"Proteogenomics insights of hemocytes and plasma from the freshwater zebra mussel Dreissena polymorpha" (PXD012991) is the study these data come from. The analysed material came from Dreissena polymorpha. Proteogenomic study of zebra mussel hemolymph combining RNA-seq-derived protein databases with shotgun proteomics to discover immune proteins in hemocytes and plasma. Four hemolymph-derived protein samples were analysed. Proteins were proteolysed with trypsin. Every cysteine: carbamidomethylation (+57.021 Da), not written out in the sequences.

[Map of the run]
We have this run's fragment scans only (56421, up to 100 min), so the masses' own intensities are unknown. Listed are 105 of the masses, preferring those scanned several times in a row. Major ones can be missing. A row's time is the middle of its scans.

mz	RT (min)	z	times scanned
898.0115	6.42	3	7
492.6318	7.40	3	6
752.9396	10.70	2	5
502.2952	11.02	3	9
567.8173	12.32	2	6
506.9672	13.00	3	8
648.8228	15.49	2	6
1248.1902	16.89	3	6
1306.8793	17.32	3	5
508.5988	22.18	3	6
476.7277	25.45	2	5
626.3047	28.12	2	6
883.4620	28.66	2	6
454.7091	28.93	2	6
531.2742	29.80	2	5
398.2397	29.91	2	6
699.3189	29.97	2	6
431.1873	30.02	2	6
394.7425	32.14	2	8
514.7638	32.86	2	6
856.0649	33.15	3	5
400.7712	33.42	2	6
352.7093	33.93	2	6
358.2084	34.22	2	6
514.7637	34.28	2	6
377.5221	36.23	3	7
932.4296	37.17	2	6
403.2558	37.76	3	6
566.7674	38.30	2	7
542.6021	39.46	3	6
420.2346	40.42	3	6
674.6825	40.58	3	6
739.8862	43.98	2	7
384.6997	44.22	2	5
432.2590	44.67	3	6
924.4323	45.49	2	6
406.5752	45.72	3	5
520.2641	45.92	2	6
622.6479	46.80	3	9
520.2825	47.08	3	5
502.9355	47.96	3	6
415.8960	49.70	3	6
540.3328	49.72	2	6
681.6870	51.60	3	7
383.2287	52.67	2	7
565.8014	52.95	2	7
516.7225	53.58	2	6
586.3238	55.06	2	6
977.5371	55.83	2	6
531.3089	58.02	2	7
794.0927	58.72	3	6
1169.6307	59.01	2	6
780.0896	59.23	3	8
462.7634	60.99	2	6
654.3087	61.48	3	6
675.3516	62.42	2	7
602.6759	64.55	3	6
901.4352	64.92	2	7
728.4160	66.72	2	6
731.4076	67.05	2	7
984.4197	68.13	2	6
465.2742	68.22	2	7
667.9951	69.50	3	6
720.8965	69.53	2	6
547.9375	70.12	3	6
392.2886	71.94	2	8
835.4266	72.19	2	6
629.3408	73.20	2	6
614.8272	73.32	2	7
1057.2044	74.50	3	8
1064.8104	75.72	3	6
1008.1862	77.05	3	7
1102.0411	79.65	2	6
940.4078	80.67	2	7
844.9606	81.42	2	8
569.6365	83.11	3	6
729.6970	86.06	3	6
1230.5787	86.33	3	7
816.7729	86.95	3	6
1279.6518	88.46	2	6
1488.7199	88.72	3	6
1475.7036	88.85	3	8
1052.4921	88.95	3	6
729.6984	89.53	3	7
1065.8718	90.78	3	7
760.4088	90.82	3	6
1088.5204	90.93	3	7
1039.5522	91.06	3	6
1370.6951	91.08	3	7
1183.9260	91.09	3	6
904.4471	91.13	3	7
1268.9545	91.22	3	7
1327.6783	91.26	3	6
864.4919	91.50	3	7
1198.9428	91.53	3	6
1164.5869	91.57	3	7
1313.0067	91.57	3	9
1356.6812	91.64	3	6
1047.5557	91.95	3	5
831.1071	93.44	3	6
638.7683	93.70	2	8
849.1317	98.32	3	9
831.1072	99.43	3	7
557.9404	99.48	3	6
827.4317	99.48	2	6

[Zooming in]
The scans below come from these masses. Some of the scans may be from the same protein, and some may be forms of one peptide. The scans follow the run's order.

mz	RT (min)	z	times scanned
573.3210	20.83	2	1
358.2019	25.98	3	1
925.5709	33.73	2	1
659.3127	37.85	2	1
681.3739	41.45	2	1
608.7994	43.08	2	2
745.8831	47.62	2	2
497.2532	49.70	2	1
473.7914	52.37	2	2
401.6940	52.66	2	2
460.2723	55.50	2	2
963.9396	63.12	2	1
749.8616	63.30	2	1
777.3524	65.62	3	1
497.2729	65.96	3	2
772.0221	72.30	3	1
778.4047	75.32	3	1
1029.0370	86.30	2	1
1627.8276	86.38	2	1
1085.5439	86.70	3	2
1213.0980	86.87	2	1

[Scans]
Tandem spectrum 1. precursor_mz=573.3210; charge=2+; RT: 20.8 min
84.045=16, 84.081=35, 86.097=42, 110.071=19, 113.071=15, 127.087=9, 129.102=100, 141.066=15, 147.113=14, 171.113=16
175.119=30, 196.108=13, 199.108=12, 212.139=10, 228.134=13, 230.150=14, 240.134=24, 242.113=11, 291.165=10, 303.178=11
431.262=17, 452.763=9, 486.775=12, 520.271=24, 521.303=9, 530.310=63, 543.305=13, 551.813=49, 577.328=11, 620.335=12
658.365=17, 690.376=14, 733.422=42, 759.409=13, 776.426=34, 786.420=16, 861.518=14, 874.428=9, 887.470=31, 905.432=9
Fragment annotation:
| m/z | ion |
|---|---|
| 147.113 | y1 |
| 291.165 | y3 |
| 733.422 | y7 |
| 129.102 | y1-H2O |
| 84.081 | imm(K-NH3) |
| 86.097 | imm(L/I) |
| 110.071 | imm(H) |
Sequence: KFHDLLTSGK, probability 0.35; alternatively none of these, probability 0.65
From: ribonuclease Z (DPMN_034798, A0A9D4RMB6), if the peptide is right

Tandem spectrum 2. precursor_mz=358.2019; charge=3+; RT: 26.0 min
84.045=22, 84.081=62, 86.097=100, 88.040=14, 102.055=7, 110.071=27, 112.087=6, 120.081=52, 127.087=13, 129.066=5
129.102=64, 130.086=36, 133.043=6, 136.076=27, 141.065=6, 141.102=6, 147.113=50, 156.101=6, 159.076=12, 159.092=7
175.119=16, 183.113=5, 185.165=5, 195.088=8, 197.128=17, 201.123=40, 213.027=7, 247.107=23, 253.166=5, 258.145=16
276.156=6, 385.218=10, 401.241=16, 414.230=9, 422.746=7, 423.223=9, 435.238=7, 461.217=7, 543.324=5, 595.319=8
Fragment annotation:
| m/z | ion |
|---|---|
| 147.113 | y1 |
| 422.746 | y6²⁺ |
| 385.218 | b3 |
| 129.102 | y1-H2O |
| 130.086 | y1-NH3 |
| 461.217 | y3-NH3 |
| 414.230 | y6-NH3²⁺ |
| 88.040 | a1 |
| 201.123 | a2 |
| 84.081 | imm(K-NH3) |
| 86.097 | imm(L/I) |
| 112.087 | imm(R-NH3) |
| 133.043 | imm(C(cam)) |
Sequence: DIRPICK[+43.0058]K, probability 0.35; alternatively none of these, probability 0.65
From: RNA helicase (DPMN_152144, A0A9D4J747), if the peptide is right

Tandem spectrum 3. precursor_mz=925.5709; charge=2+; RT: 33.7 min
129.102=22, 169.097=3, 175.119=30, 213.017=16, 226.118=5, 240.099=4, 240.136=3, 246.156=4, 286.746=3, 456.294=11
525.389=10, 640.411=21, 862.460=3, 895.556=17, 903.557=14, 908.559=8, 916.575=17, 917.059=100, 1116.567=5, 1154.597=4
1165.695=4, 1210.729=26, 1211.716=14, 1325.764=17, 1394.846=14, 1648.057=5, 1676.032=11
Fragment annotation: -
Sequence: no reliable match

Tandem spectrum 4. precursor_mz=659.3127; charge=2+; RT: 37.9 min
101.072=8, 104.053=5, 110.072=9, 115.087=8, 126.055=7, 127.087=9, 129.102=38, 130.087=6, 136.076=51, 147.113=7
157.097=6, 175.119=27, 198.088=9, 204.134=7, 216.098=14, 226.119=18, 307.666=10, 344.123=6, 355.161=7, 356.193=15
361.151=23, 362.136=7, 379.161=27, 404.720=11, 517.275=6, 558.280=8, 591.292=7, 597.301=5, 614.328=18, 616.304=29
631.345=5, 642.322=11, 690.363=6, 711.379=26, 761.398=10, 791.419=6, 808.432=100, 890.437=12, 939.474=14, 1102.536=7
Fragment annotation:
| m/z | ion |
|---|---|
| 147.113 | y1 |
| 204.134 | y2 |
| 591.292 | y5 |
| 690.363 | y6 |
| 761.398 | y7 |
| 890.437 | y8 |
| 558.280 | y10²⁺ |
| 129.102 | y1-H2O |
| 130.087 | y1-NH3 |
| 101.072 | imm(Q) |
Sequence: SDPQEAVNCLGK, probability 0.90
From: Alpha-soluble NSF attachment protein (DPMN_101682, A0A9D4R8J9)

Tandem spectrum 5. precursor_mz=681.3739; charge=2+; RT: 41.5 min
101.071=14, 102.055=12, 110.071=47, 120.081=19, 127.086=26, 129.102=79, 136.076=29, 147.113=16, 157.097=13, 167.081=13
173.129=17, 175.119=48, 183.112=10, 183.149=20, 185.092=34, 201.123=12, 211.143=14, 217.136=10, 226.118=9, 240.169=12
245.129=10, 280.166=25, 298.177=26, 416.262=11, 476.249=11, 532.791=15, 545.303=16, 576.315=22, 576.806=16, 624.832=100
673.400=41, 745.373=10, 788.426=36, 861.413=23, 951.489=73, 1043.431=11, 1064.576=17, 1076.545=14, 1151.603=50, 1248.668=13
Fragment annotation:
| m/z | ion |
|---|---|
| 175.119 | y1 |
| 416.262 | y3 |
| 545.303 | y4 |
| 673.400 | y5 |
| 788.426 | y6 |
| 951.489 | y7 |
| 476.249 | y7²⁺ |
| 1064.576 | y8 |
| 532.791 | y8²⁺ |
| 1151.603 | y9 |
| 1248.668 | y10 |
| 624.832 | y10²⁺ |
| 211.143 | b2 |
| 298.177 | b3 |
| 280.166 | b3-H2O |
| 183.149 | a2 |
| 157.097 | int(PS-CO) |
| 167.081 | int(PS-H2O) |
| 173.129 | int(SI-CO) |
| 183.112 | int(SI-H2O) |
| 185.092 | int(PS) |
| 201.123 | int(SI) |
| 101.071 | imm(Q) |
| 102.055 | imm(E) |
| 136.076 | imm(Y) |
Sequence: IPSIYDKEQLR, probability 0.99
From: Adapter molecule Crk (DPMN_008509, A0A9D4MV96)

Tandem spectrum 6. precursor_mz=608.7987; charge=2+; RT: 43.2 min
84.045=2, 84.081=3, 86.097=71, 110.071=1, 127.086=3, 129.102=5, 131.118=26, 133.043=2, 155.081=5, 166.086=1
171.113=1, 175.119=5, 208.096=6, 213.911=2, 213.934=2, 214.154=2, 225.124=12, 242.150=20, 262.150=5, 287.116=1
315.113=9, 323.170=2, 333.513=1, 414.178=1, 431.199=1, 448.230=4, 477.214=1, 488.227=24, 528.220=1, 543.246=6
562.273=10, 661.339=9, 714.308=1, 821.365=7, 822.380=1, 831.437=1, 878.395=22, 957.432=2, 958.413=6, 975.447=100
Fragment annotation:
| m/z | ion |
|---|---|
| 175.119 | y1 |
| 262.150 | y2 |
| 448.230 | y3 |
| 562.273 | y4 |
| 661.339 | y5 |
| 821.365 | y6 |
| 878.395 | y7 |
| 975.447 | y8 |
| 488.227 | y8²⁺ |
| 242.150 | b2 |
| 431.199 | y3-NH3 |
| 957.432 | y8-H2O |
| 958.413 | y8-NH3 |
| 543.246 | y9-H2O²⁺ |
| 225.124 | b2-NH3 |
| 214.154 | a2 |
| 127.086 | int(PG-CO) |
| 155.081 | int(PG) |
| 315.113 | int(PGC) |
| 414.178 | int(PGCV) |
| 528.220 | int(PGCVN) |
| 84.045 | imm(Q-NH3) |
| 86.097 | imm(L/I) |
| 133.043 | imm(C(cam)) |
Sequence: IQPGCVNWSR, probability 0.99
From: Calponin-homology (CH) domain-containing protein (DPMN_006175, A0A9D4RUM4)

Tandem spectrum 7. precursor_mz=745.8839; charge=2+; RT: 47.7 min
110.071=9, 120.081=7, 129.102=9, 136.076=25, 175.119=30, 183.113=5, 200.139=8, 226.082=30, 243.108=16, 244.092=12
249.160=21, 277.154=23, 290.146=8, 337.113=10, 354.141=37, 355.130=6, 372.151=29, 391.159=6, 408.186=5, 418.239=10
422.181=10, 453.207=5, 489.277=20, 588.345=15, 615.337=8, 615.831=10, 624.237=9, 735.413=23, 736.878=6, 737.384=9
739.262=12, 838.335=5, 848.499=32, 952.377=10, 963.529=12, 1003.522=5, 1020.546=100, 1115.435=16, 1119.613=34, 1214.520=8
Fragment annotation:
| m/z | ion |
|---|---|
| 175.119 | y1 |
| 1020.546 | y8 |
| 1119.613 | y9 |
| 244.092 | b2 |
| 372.151 | b3 |
| 1003.522 | y8-NH3 |
| 615.337 | y10-H2O²⁺ |
| 615.831 | y10-NH3²⁺ |
| 226.082 | b2-H2O |
| 354.141 | b3-H2O |
| 355.130 | b3-NH3 |
| 453.207 | b4-H2O |
| 736.878 | p-H2O²⁺ |
| 737.384 | p-H2O²⁺ iso1 |
Sequence: NEQVNCSRKLSR, probability 0.35; alternatively none of these, probability 0.65
From: Uncharacterized protein (DPMN_148317, A0A9D4J3R9), if the peptide is right

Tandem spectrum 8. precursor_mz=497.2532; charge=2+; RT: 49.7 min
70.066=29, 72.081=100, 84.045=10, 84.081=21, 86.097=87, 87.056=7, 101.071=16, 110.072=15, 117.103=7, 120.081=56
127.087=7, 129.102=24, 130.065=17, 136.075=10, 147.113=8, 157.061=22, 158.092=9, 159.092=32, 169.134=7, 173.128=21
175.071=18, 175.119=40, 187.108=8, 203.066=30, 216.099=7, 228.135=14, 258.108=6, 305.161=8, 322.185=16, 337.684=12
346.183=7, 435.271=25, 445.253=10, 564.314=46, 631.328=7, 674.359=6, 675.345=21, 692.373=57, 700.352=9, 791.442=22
Fragment annotation:
| m/z | ion |
|---|---|
| 175.119 | y1 |
| 322.185 | y2 |
| 435.271 | y3 |
| 564.314 | y4 |
| 692.373 | y5 |
| 791.442 | y6 |
| 203.066 | b2 |
| 158.092 | y1-NH3 |
| 305.161 | y2-NH3 |
| 674.359 | y5-H2O |
| 675.345 | y5-NH3 |
| 337.684 | y5-H2O²⁺ |
| 175.071 | a2 |
| 228.135 | int(VQ) |
| 258.108 | int(QE) |
| 72.081 | imm(V) |
| 84.045 | imm(E-H2O) |
| 86.097 | imm(L/I) |
| 101.071 | imm(Q) |
| 120.081 | imm(F) |
Sequence: SDVQEIFR, probability 0.99
From: RNA helicase (DPMN_152144, A0A9D4J747)

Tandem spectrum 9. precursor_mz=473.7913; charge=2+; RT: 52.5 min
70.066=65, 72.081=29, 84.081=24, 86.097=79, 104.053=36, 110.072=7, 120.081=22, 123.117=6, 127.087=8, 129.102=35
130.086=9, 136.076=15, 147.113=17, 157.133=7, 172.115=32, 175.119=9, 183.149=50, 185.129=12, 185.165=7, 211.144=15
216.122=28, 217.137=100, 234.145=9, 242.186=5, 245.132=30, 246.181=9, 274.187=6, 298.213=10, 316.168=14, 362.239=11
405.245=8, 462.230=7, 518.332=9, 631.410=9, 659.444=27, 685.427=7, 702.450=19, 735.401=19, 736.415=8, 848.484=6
Fragment annotation:
| m/z | ion |
|---|---|
| 147.113 | y1 |
| 234.145 | y2 |
| 405.245 | y3 |
| 518.332 | y4 |
| 631.410 | y5 |
| 702.450 | y6 |
| 245.132 | b2 |
| 316.168 | b3 |
| 129.102 | y1-H2O |
| 130.086 | y1-NH3 |
| 685.427 | y6-NH3 |
| 217.137 | a2 |
| 157.133 | int(LA-CO) |
| 185.129 | int(LA) |
| 298.213 | int(LAL) |
| 84.081 | imm(K-NH3) |
| 86.097 | imm(L/I) |
| 104.053 | imm(M) |
Sequence: MLALIK[+43.0058]SK, probability 0.90
From: RNA helicase (DPMN_152144, A0A9D4J747)

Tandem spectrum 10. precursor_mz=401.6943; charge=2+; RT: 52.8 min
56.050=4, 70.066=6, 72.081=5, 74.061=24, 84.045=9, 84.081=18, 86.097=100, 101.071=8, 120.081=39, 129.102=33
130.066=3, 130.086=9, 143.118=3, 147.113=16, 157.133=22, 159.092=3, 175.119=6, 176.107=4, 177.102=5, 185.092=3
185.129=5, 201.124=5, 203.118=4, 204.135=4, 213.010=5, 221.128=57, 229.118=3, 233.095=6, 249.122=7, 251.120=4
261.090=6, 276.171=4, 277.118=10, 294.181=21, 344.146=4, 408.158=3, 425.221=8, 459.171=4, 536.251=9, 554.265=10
Fragment annotation:
| m/z | ion |
|---|---|
| 147.113 | y1 |
| 204.135 | y2 |
| 233.095 | b2 |
| 129.102 | y1-H2O |
| 130.086 | y1-NH3 |
| 74.061 | a1 |
| 84.045 | imm(Q-NH3) |
| 84.081 | imm(K-NH3) |
| 101.071 | imm(Q) |
Sequence: TMHQTGK, probability 0.25; alternatively none of these, probability 0.75
From: Peptidase M14 domain-containing protein (DPMN_010688, A0A9D4N2L5), if the peptide is right

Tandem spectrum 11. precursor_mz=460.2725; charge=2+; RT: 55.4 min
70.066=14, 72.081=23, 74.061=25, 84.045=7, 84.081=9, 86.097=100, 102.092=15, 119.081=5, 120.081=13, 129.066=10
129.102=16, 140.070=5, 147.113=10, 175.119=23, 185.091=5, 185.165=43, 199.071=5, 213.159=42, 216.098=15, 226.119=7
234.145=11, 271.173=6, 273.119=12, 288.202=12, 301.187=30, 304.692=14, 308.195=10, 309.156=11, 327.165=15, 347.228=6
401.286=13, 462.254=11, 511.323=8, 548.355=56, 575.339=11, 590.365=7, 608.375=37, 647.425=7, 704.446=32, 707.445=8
Fragment annotation:
| m/z | ion |
|---|---|
| 175.119 | y1 |
| 288.202 | y2 |
| 401.286 | y3 |
| 548.355 | y4 |
| 647.425 | y5 |
| 704.446 | y6 |
| 216.098 | b2 |
| 273.119 | b3 |
| 271.173 | y2-NH3 |
| 199.071 | b2-NH3 |
| 74.061 | a1 |
| 72.081 | imm(V) |
| 86.097 | imm(L/I) |
| 120.081 | imm(F) |
Sequence: TNGVFLIR, probability 0.99
From: Adapter molecule Crk (DPMN_008509, A0A9D4MV96)
Looks chimeric with: IVVPPLPGK [z=2] - y1 147.113, b2 213.159, y3 301.187, y5 511.323, y6 608.375, y7 707.445

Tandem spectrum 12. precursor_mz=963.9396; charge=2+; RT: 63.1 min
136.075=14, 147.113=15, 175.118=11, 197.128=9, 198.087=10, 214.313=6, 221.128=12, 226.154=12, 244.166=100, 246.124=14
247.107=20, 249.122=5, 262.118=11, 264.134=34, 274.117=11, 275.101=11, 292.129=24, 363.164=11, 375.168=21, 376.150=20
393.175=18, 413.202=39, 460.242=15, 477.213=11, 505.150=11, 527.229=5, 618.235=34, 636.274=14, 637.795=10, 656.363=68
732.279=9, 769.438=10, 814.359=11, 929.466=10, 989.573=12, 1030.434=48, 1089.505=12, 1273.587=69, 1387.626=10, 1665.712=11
Fragment annotation:
| m/z | ion |
|---|---|
| 147.113 | y1 |
| 244.166 | y2 |
| 460.242 | y4 |
| 656.363 | y6 |
| 769.438 | y7 |
| 929.466 | y8 |
| 1089.505 | y9 |
| 1273.587 | y11 |
| 1387.626 | y12 |
| 292.129 | b2 |
| 393.175 | b3 |
| 226.154 | y2-H2O |
| 274.117 | b2-H2O |
| 275.101 | b2-NH3 |
| 375.168 | b3-H2O |
| 376.150 | b3-NH3 |
| 636.274 | b5-H2O |
| 1665.712 | b14-H2O |
| 264.134 | a2 |
| 197.128 | int(PV) |
| 221.128 | int(TF-CO) |
| 249.122 | int(TF) |
| 262.118 | int(FN) |
| 363.164 | int(TFN) |
| 413.202 | int(PVTD) |
| 505.150 | int(PSCC) |
| 618.235 | int(PSCCL) |
| 136.075 | imm(Y) |
Sequence: QYTFNPSCCLPVTDPK, probability 0.99
From: RING-type E3 ubiquitin transferase (DPMN_004161, A0A9D4MPV5)

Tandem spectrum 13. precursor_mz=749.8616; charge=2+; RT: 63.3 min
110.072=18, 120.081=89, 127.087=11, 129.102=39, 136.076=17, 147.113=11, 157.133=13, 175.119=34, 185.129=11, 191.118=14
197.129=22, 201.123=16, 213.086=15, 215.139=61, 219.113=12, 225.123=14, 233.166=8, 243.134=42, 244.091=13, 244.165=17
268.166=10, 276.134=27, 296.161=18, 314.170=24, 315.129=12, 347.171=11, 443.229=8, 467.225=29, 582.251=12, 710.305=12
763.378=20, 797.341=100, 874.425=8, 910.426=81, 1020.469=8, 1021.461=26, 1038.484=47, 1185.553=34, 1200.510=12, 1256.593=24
Fragment annotation:
| m/z | ion |
|---|---|
| 175.119 | y1 |
| 467.225 | y3 |
| 582.251 | y4 |
| 710.305 | y5 |
| 797.341 | y6 |
| 910.426 | y7 |
| 1038.484 | y8 |
| 1185.553 | y9 |
| 1256.593 | y10 |
| 243.134 | b2 |
| 314.170 | b3 |
| 1020.469 | y8-H2O |
| 1021.461 | y8-NH3 |
| 225.123 | b2-H2O |
| 296.161 | b3-H2O |
| 443.229 | b4-H2O |
| 215.139 | a2 |
| 157.133 | int(LA-CO) |
| 185.129 | int(LA) |
| 191.118 | int(AF-CO) |
| 201.123 | int(IS) |
| 219.113 | int(AF) |
| 244.091 | int(QD) |
| 276.134 | int(FQ) |
| 347.171 | int(AFQ) |
| 120.081 | imm(F) |
| 136.076 | imm(Y) |
Sequence: ELAFQISQDYER, probability 0.99
From: RNA helicase (DPMN_152144, A0A9D4J747)

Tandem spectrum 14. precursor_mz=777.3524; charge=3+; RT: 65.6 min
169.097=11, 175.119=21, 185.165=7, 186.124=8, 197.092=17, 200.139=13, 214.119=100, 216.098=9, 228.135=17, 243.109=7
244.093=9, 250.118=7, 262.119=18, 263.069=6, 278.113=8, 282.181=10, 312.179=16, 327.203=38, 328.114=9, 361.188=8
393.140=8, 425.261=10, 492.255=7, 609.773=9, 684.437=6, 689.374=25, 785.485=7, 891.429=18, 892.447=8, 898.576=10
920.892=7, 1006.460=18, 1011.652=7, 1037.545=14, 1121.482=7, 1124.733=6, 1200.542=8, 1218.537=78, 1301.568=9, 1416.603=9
Fragment annotation:
| m/z | ion |
|---|---|
| 175.119 | y1 |
| 312.179 | y2 |
| 425.261 | y3 |
| 689.374 | y5 |
| 891.429 | y7 |
| 1006.460 | y8 |
| 1121.482 | y9 |
| 1218.537 | y10 |
| 609.773 | y10²⁺ |
| 214.119 | b2 |
| 327.203 | b3 |
| 1301.568 | y11-CH4SO |
| 1416.603 | y12-CH4SO |
| 197.092 | b2-NH3 |
| 186.124 | a2 |
| 200.139 | int(NI-CO) |
| 228.135 | int(NI) |
| 250.118 | int(NY-CO) |
| 262.119 | int(FN) |
| 263.069 | int(DM[+15.9949]) |
| 278.113 | int(NY) |
| 328.114 | int(PDD) |
| 361.188 | int(VFN) |
| 393.140 | int(NYD) |
Sequence: VNIVFNYDM[+15.9949]PDDSDTYLHR, probability 0.99
From: RNA helicase (DPMN_152144, A0A9D4J747)

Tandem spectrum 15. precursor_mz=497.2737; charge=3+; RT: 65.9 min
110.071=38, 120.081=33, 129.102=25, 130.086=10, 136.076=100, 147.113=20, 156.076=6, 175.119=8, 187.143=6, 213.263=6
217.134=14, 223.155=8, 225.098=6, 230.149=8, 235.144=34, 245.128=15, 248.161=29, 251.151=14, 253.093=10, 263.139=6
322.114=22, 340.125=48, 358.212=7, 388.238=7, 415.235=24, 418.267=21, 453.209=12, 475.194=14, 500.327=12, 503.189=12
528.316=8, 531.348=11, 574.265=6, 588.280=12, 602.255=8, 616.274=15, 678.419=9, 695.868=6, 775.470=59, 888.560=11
Fragment annotation:
| m/z | ion |
|---|---|
| 147.113 | y1 |
| 248.161 | y2 |
| 418.267 | y4 |
| 531.348 | y5 |
| 678.419 | y6 |
| 775.470 | y7 |
| 388.238 | y7²⁺ |
| 888.560 | y8 |
| 695.868 | y12²⁺ |
| 263.139 | b2 |
| 602.255 | b5 |
| 129.102 | y1-H2O |
| 130.086 | y1-NH3 |
| 230.149 | y2-H2O |
| 245.128 | b2-H2O |
| 235.144 | a2 |
| 574.265 | a5 |
| 223.155 | int(HL-CO) |
| 225.098 | int(DH-CO) |
| 251.151 | int(HL) |
| 253.093 | int(DH) |
| 322.114 | int(SDH-H2O) |
| 340.125 | int(SDH) |
| 358.212 | int(LPF) |
| 415.235 | int(PFLG) |
| 453.209 | int(SDHL) |
| 503.189 | int(YSDH) |
| 528.316 | int(PFLGI) |
| 110.071 | imm(H) |
| 120.081 | imm(F) |
| 136.076 | imm(Y) |
Sequence: VYSDHLPFLGITK, probability 0.99
From: RING-type E3 ubiquitin transferase (DPMN_004161, A0A9D4MPV5)

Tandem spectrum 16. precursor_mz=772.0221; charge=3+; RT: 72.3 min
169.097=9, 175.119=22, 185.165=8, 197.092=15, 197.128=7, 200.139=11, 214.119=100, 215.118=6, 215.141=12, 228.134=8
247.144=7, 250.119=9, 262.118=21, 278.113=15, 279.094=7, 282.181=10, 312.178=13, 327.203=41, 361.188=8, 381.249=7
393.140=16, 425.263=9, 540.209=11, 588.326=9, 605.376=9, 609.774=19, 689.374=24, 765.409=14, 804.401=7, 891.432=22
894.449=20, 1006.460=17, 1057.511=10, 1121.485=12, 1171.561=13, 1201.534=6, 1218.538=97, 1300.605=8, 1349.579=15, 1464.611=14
Compared with scan 14, this peptide measures about 15.99 Da lighter. The peaks in common include that scan's y2, y3, y5, y7, y8, y9, y10 and y10²⁺.
Fragment annotation:
| m/z | ion |
|---|---|
| 175.119 | y1 |
| 312.178 | y2 |
| 425.263 | y3 |
| 588.326 | y4 |
| 689.374 | y5 |
| 804.401 | y6 |
| 891.432 | y7 |
| 1006.460 | y8 |
| 1121.485 | y9 |
| 1218.538 | y10 |
| 609.774 | y10²⁺ |
| 1349.579 | y11 |
| 1464.611 | y12 |
| 214.119 | b2 |
| 327.203 | b3 |
| 197.092 | b2-NH3 |
| 200.139 | int(NI-CO) |
| 228.134 | int(NI) |
| 247.144 | int(VF) |
| 250.119 | int(NY-CO) |
| 262.118 | int(FN) |
| 278.113 | int(NY) |
| 361.188 | int(VFN) |
| 393.140 | int(NYD) |
| 540.209 | int(FNYD) |
Sequence: VNIVFNYDMPDDSDTYLHR, probability 0.99
From: RNA helicase (DPMN_152144, A0A9D4J747)

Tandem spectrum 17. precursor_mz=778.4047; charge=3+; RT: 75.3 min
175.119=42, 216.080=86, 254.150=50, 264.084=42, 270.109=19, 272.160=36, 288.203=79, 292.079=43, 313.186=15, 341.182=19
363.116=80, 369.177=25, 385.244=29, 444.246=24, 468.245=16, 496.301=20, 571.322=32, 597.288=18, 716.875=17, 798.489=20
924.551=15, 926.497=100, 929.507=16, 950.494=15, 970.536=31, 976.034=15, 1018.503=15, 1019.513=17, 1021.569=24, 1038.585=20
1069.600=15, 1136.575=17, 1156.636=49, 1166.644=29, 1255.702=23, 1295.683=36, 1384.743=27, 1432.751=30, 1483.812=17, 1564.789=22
Fragment annotation:
| m/z | ion |
|---|---|
| 175.119 | y1 |
| 496.301 | y4 |
| 924.551 | y8 |
| 1038.585 | y9 |
| 1166.644 | y10 |
| 1295.683 | y11 |
| 1432.751 | y12 |
| 716.875 | y12²⁺ |
| 929.507 | y16²⁺ |
| 1021.569 | y18²⁺ |
| 292.079 | b2 |
| 363.116 | b3 |
| 264.084 | a2 |
| 313.186 | int(LAQ) |
Sequence: CMALAQLLHEQNFPAIAIHR, probability 0.99
From: RNA helicase (DPMN_152144, A0A9D4J747)

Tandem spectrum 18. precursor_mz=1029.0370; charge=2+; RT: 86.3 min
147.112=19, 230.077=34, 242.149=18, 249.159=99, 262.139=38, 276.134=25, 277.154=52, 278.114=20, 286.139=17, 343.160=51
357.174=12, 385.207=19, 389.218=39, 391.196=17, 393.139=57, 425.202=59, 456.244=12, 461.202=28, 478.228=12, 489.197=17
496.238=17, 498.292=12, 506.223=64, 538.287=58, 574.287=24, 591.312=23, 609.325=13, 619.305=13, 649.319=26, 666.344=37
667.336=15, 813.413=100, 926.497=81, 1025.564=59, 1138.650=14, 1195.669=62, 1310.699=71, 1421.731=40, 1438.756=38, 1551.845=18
Fragment annotation:
| m/z | ion |
|---|---|
| 147.112 | y1 |
| 262.139 | y2 |
| 425.202 | y3 |
| 538.287 | y4 |
| 666.344 | y5 |
| 813.413 | y6 |
| 926.497 | y7 |
| 1025.564 | y8 |
| 1138.650 | y9 |
| 1195.669 | y10 |
| 1310.699 | y11 |
| 1438.756 | y12 |
| 1551.845 | y13 |
| 277.154 | b2 |
| 391.196 | b3 |
| 506.223 | b4 |
| 619.305 | b5 |
| 649.319 | y5-NH3 |
| 1421.731 | y12-NH3 |
| 489.197 | b4-NH3 |
| 249.159 | a2 |
| 478.228 | a4 |
| 591.312 | a5 |
| 230.077 | int(ND) |
| 242.149 | int(LQ) |
| 276.134 | int(FQ) |
| 278.114 | int(YN) |
| 286.139 | int(DGL) |
| 343.160 | int(NDL) |
| 357.174 | int(DLQ) |
| 385.207 | int(DGLV) |
| 389.218 | int(IFQ) |
| 393.139 | int(YND) |
Sequence: LYNDLQDGLVIFQLYDK, probability 0.99
From: Calponin-homology (CH) domain-containing protein (DPMN_006175, A0A9D4RUM4)

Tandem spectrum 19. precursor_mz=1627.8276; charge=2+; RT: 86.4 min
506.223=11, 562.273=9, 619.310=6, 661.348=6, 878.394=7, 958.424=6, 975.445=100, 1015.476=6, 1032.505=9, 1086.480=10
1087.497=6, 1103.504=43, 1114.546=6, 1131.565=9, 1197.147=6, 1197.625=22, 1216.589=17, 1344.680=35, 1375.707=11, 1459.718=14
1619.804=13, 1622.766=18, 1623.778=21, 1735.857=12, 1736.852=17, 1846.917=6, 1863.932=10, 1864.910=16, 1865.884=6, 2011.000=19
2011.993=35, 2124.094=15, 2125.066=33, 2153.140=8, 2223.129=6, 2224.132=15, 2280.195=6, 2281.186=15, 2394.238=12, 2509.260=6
Relative to scan 18, the neutral mass is about 1197.58 Da heavier. Recurring here: scan 18's b4 and b5. Shifted by that mass: scan 18's y1 to 1344.680 (y11 here), y2 to 1459.718 (y12 here), y3 to 1622.766 (y13 here), y4 to 1735.857 (y14 here), y5 to 1863.932 (y15 here).
Fragment annotation:
| m/z | ion |
|---|---|
| 562.273 | y4 |
| 661.348 | y5 |
| 878.394 | y7 |
| 975.445 | y8 |
| 1103.504 | y9 |
| 1216.589 | y10 |
| 1344.680 | y11 |
| 1459.718 | y12 |
| 1622.766 | y13 |
| 1735.857 | y14 |
| 1863.932 | y15 |
| 2011.000 | y16 |
| 2124.094 | y17 |
| 2223.129 | y18 |
| 1197.147 | y20²⁺ |
| 506.223 | b4 |
| 619.310 | b5 |
| 1032.505 | b9 |
| 1131.565 | b10 |
| 2280.195 | b19 |
| 958.424 | y8-NH3 |
| 1086.480 | y9-NH3 |
| 1846.917 | y15-NH3 |
| 1015.476 | b9-NH3 |
| 1114.546 | b10-NH3 |
| 1623.778 | y13 iso1 |
| 1736.852 | y14 iso1 |
| 2011.993 | y16 iso1 |
| 2224.132 | y18 iso1 |
| 2281.186 | b19 iso1 |
Sequence: LYNDLQDGLVIFQLYDKIQPGCVNWSR, probability 0.99
From: Calponin-homology (CH) domain-containing protein (DPMN_006175, A0A9D4RUM4)

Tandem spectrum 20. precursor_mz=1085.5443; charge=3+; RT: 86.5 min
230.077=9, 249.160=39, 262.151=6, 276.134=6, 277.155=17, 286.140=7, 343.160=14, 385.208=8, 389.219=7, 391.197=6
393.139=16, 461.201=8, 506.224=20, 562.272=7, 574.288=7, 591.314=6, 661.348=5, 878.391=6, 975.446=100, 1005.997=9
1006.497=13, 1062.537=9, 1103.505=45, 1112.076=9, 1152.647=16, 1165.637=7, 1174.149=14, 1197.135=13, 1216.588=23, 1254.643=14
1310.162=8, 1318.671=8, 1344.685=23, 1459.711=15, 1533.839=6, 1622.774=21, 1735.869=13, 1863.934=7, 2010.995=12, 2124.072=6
Same neutral mass as scan 19, at another charge and at about the same time. The peaks in common include scan 19's y11, y12, y13, y14, y15, y16, y17 and y20²⁺.
Fragment annotation:
| m/z | ion |
|---|---|
| 262.151 | y2 |
| 562.272 | y4 |
| 661.348 | y5 |
| 878.391 | y7 |
| 975.446 | y8 |
| 1103.505 | y9 |
| 1216.588 | y10 |
| 1344.685 | y11 |
| 1459.711 | y12 |
| 1622.774 | y13 |
| 1735.869 | y14 |
| 1863.934 | y15 |
| 2010.995 | y16 |
| 1005.997 | y16²⁺ |
| 2124.072 | y17 |
| 1062.537 | y17²⁺ |
| 1112.076 | y18²⁺ |
| 1197.135 | y20²⁺ |
| 1254.643 | y21²⁺ |
| 1318.671 | y22²⁺ |
| 277.155 | b2 |
| 391.197 | b3 |
| 506.224 | b4 |
| 1310.162 | y22-NH3²⁺ |
| 249.160 | a2 |
| 230.077 | int(ND) |
| 276.134 | int(FQ) |
| 286.140 | int(DGL) |
| 343.160 | int(NDL) |
| 385.208 | int(DGLV) |
| 389.219 | int(IFQ) |
| 393.139 | int(YND) |
| 1006.497 | y16²⁺ iso1 |
Sequence: LYNDLQDGLVIFQLYDKIQPGCVNWSR, probability 0.99
From: Calponin-homology (CH) domain-containing protein (DPMN_006175, A0A9D4RUM4)

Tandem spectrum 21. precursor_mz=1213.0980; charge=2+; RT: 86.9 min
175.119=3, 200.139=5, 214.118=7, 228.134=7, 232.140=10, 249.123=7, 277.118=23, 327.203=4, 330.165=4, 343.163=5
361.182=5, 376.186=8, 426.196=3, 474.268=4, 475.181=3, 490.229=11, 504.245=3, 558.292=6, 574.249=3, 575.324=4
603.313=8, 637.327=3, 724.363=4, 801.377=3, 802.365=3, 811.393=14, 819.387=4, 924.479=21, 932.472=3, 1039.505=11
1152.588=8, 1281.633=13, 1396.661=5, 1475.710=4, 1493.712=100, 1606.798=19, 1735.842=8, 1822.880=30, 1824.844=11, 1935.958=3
Fragment annotation:
| m/z | ion |
|---|---|
| 175.119 | y1 |
| 232.140 | y2 |
| 361.182 | y3 |
| 474.268 | y4 |
| 637.327 | y5 |
| 724.363 | y6 |
| 811.393 | y7 |
| 924.479 | y8 |
| 1039.505 | y9 |
| 1152.588 | y10 |
| 1281.633 | y11 |
| 1396.661 | y12 |
| 1493.712 | y13 |
| 1606.798 | y14 |
| 1735.842 | y15 |
| 1822.880 | y16 |
| 1935.958 | y17 |
| 277.118 | b2 |
| 376.186 | b3 |
| 490.229 | b4 |
| 603.313 | b5 |
| 819.387 | b7 |
| 932.472 | b8 |
| 1475.710 | y13-H2O |
| 801.377 | b7-H2O |
| 802.365 | b7-NH3 |
| 249.123 | a2 |
| 200.139 | int(NI-CO) |
| 214.118 | int(VN) |
| 228.134 | int(NI) |
| 327.203 | int(VNI) |
| 330.165 | int(ISE) |
| 343.163 | int(EVN) |
Sequence: FEVNISELPDEIDISSYIEGR, probability 0.99
From: RNA helicase (DPMN_152144, A0A9D4J747)

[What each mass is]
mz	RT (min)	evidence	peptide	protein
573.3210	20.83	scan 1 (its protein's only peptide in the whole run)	KFHDLLTSGK (only a guess)	ribonuclease Z (A0A9D4RMB6), if the peptide is right (rests on one peptide)
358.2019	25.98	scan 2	DIRPICK[+43.0058]K (only a guess)	RNA helicase (A0A9D4J747), if the peptide is right
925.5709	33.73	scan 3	unknown	-
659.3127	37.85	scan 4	SDPQEAVNCLGK	Alpha-soluble NSF attachment protein (A0A9D4R8J9)
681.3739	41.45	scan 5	IPSIYDKEQLR	Adapter molecule Crk (A0A9D4MV96)
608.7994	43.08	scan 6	IQPGCVNWSR	Calponin-homology (CH) domain-containing protein (A0A9D4RUM4)
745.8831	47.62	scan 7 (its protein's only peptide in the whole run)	NEQVNCSRKLSR (only a guess)	Uncharacterized protein (A0A9D4J3R9), if the peptide is right (rests on one peptide)
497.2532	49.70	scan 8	SDVQEIFR	RNA helicase (A0A9D4J747)
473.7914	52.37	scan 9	MLALIK[+43.0058]SK	RNA helicase (A0A9D4J747)
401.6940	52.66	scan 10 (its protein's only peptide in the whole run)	TMHQTGK (only a guess)	Peptidase M14 domain-containing protein (A0A9D4N2L5), if the peptide is right (rests on one peptide)
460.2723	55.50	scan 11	TNGVFLIR	Adapter molecule Crk (A0A9D4MV96)
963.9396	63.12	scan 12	QYTFNPSCCLPVTDPK	RING-type E3 ubiquitin transferase (A0A9D4MPV5)
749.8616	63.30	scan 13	ELAFQISQDYER	RNA helicase (A0A9D4J747)
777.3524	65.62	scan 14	VNIVFNYDM[+15.9949]PDDSDTYLHR	RNA helicase (A0A9D4J747)
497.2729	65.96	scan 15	VYSDHLPFLGITK	RING-type E3 ubiquitin transferase (A0A9D4MPV5)
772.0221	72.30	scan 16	VNIVFNYDMPDDSDTYLHR	RNA helicase (A0A9D4J747)
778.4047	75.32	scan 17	CMALAQLLHEQNFPAIAIHR	RNA helicase (A0A9D4J747)
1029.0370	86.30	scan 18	LYNDLQDGLVIFQLYDK	Calponin-homology (CH) domain-containing protein (A0A9D4RUM4)
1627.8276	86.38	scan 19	LYNDLQDGLVIFQLYDKIQPGCVNWSR	Calponin-homology (CH) domain-containing protein (A0A9D4RUM4)
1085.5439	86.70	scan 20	LYNDLQDGLVIFQLYDKIQPGCVNWSR	Calponin-homology (CH) domain-containing protein (A0A9D4RUM4)
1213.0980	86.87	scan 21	FEVNISELPDEIDISSYIEGR	RNA helicase (A0A9D4J747)

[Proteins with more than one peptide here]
- Scans 5 and 11: 2 peptides of Adapter molecule Crk (DPMN_008509, A0A9D4MV96). These scans cover residues 31-38 and 204-214 of its 255 residues.
- Scans 6, 18, 19 and 20: 3 peptides of Calponin-homology (CH) domain-containing protein (DPMN_006175, A0A9D4RUM4). These scans cover residues 13-39 of its 58 residues.
- Scans 8, 9, 13, 14, 16, 17 and 21: 6 peptides of RNA helicase (DPMN_152144, A0A9D4J747). These scans cover residues 171-182, 223-230, 256-263, 347-366, 403-421 and 454-474 of its 474 residues. Scan 2 may belong here too.
- Scans 12 and 15: 2 peptides of RING-type E3 ubiquitin transferase (DPMN_004161, A0A9D4MPV5). These scans cover residues 274-286 and 392-407 of its 498 residues.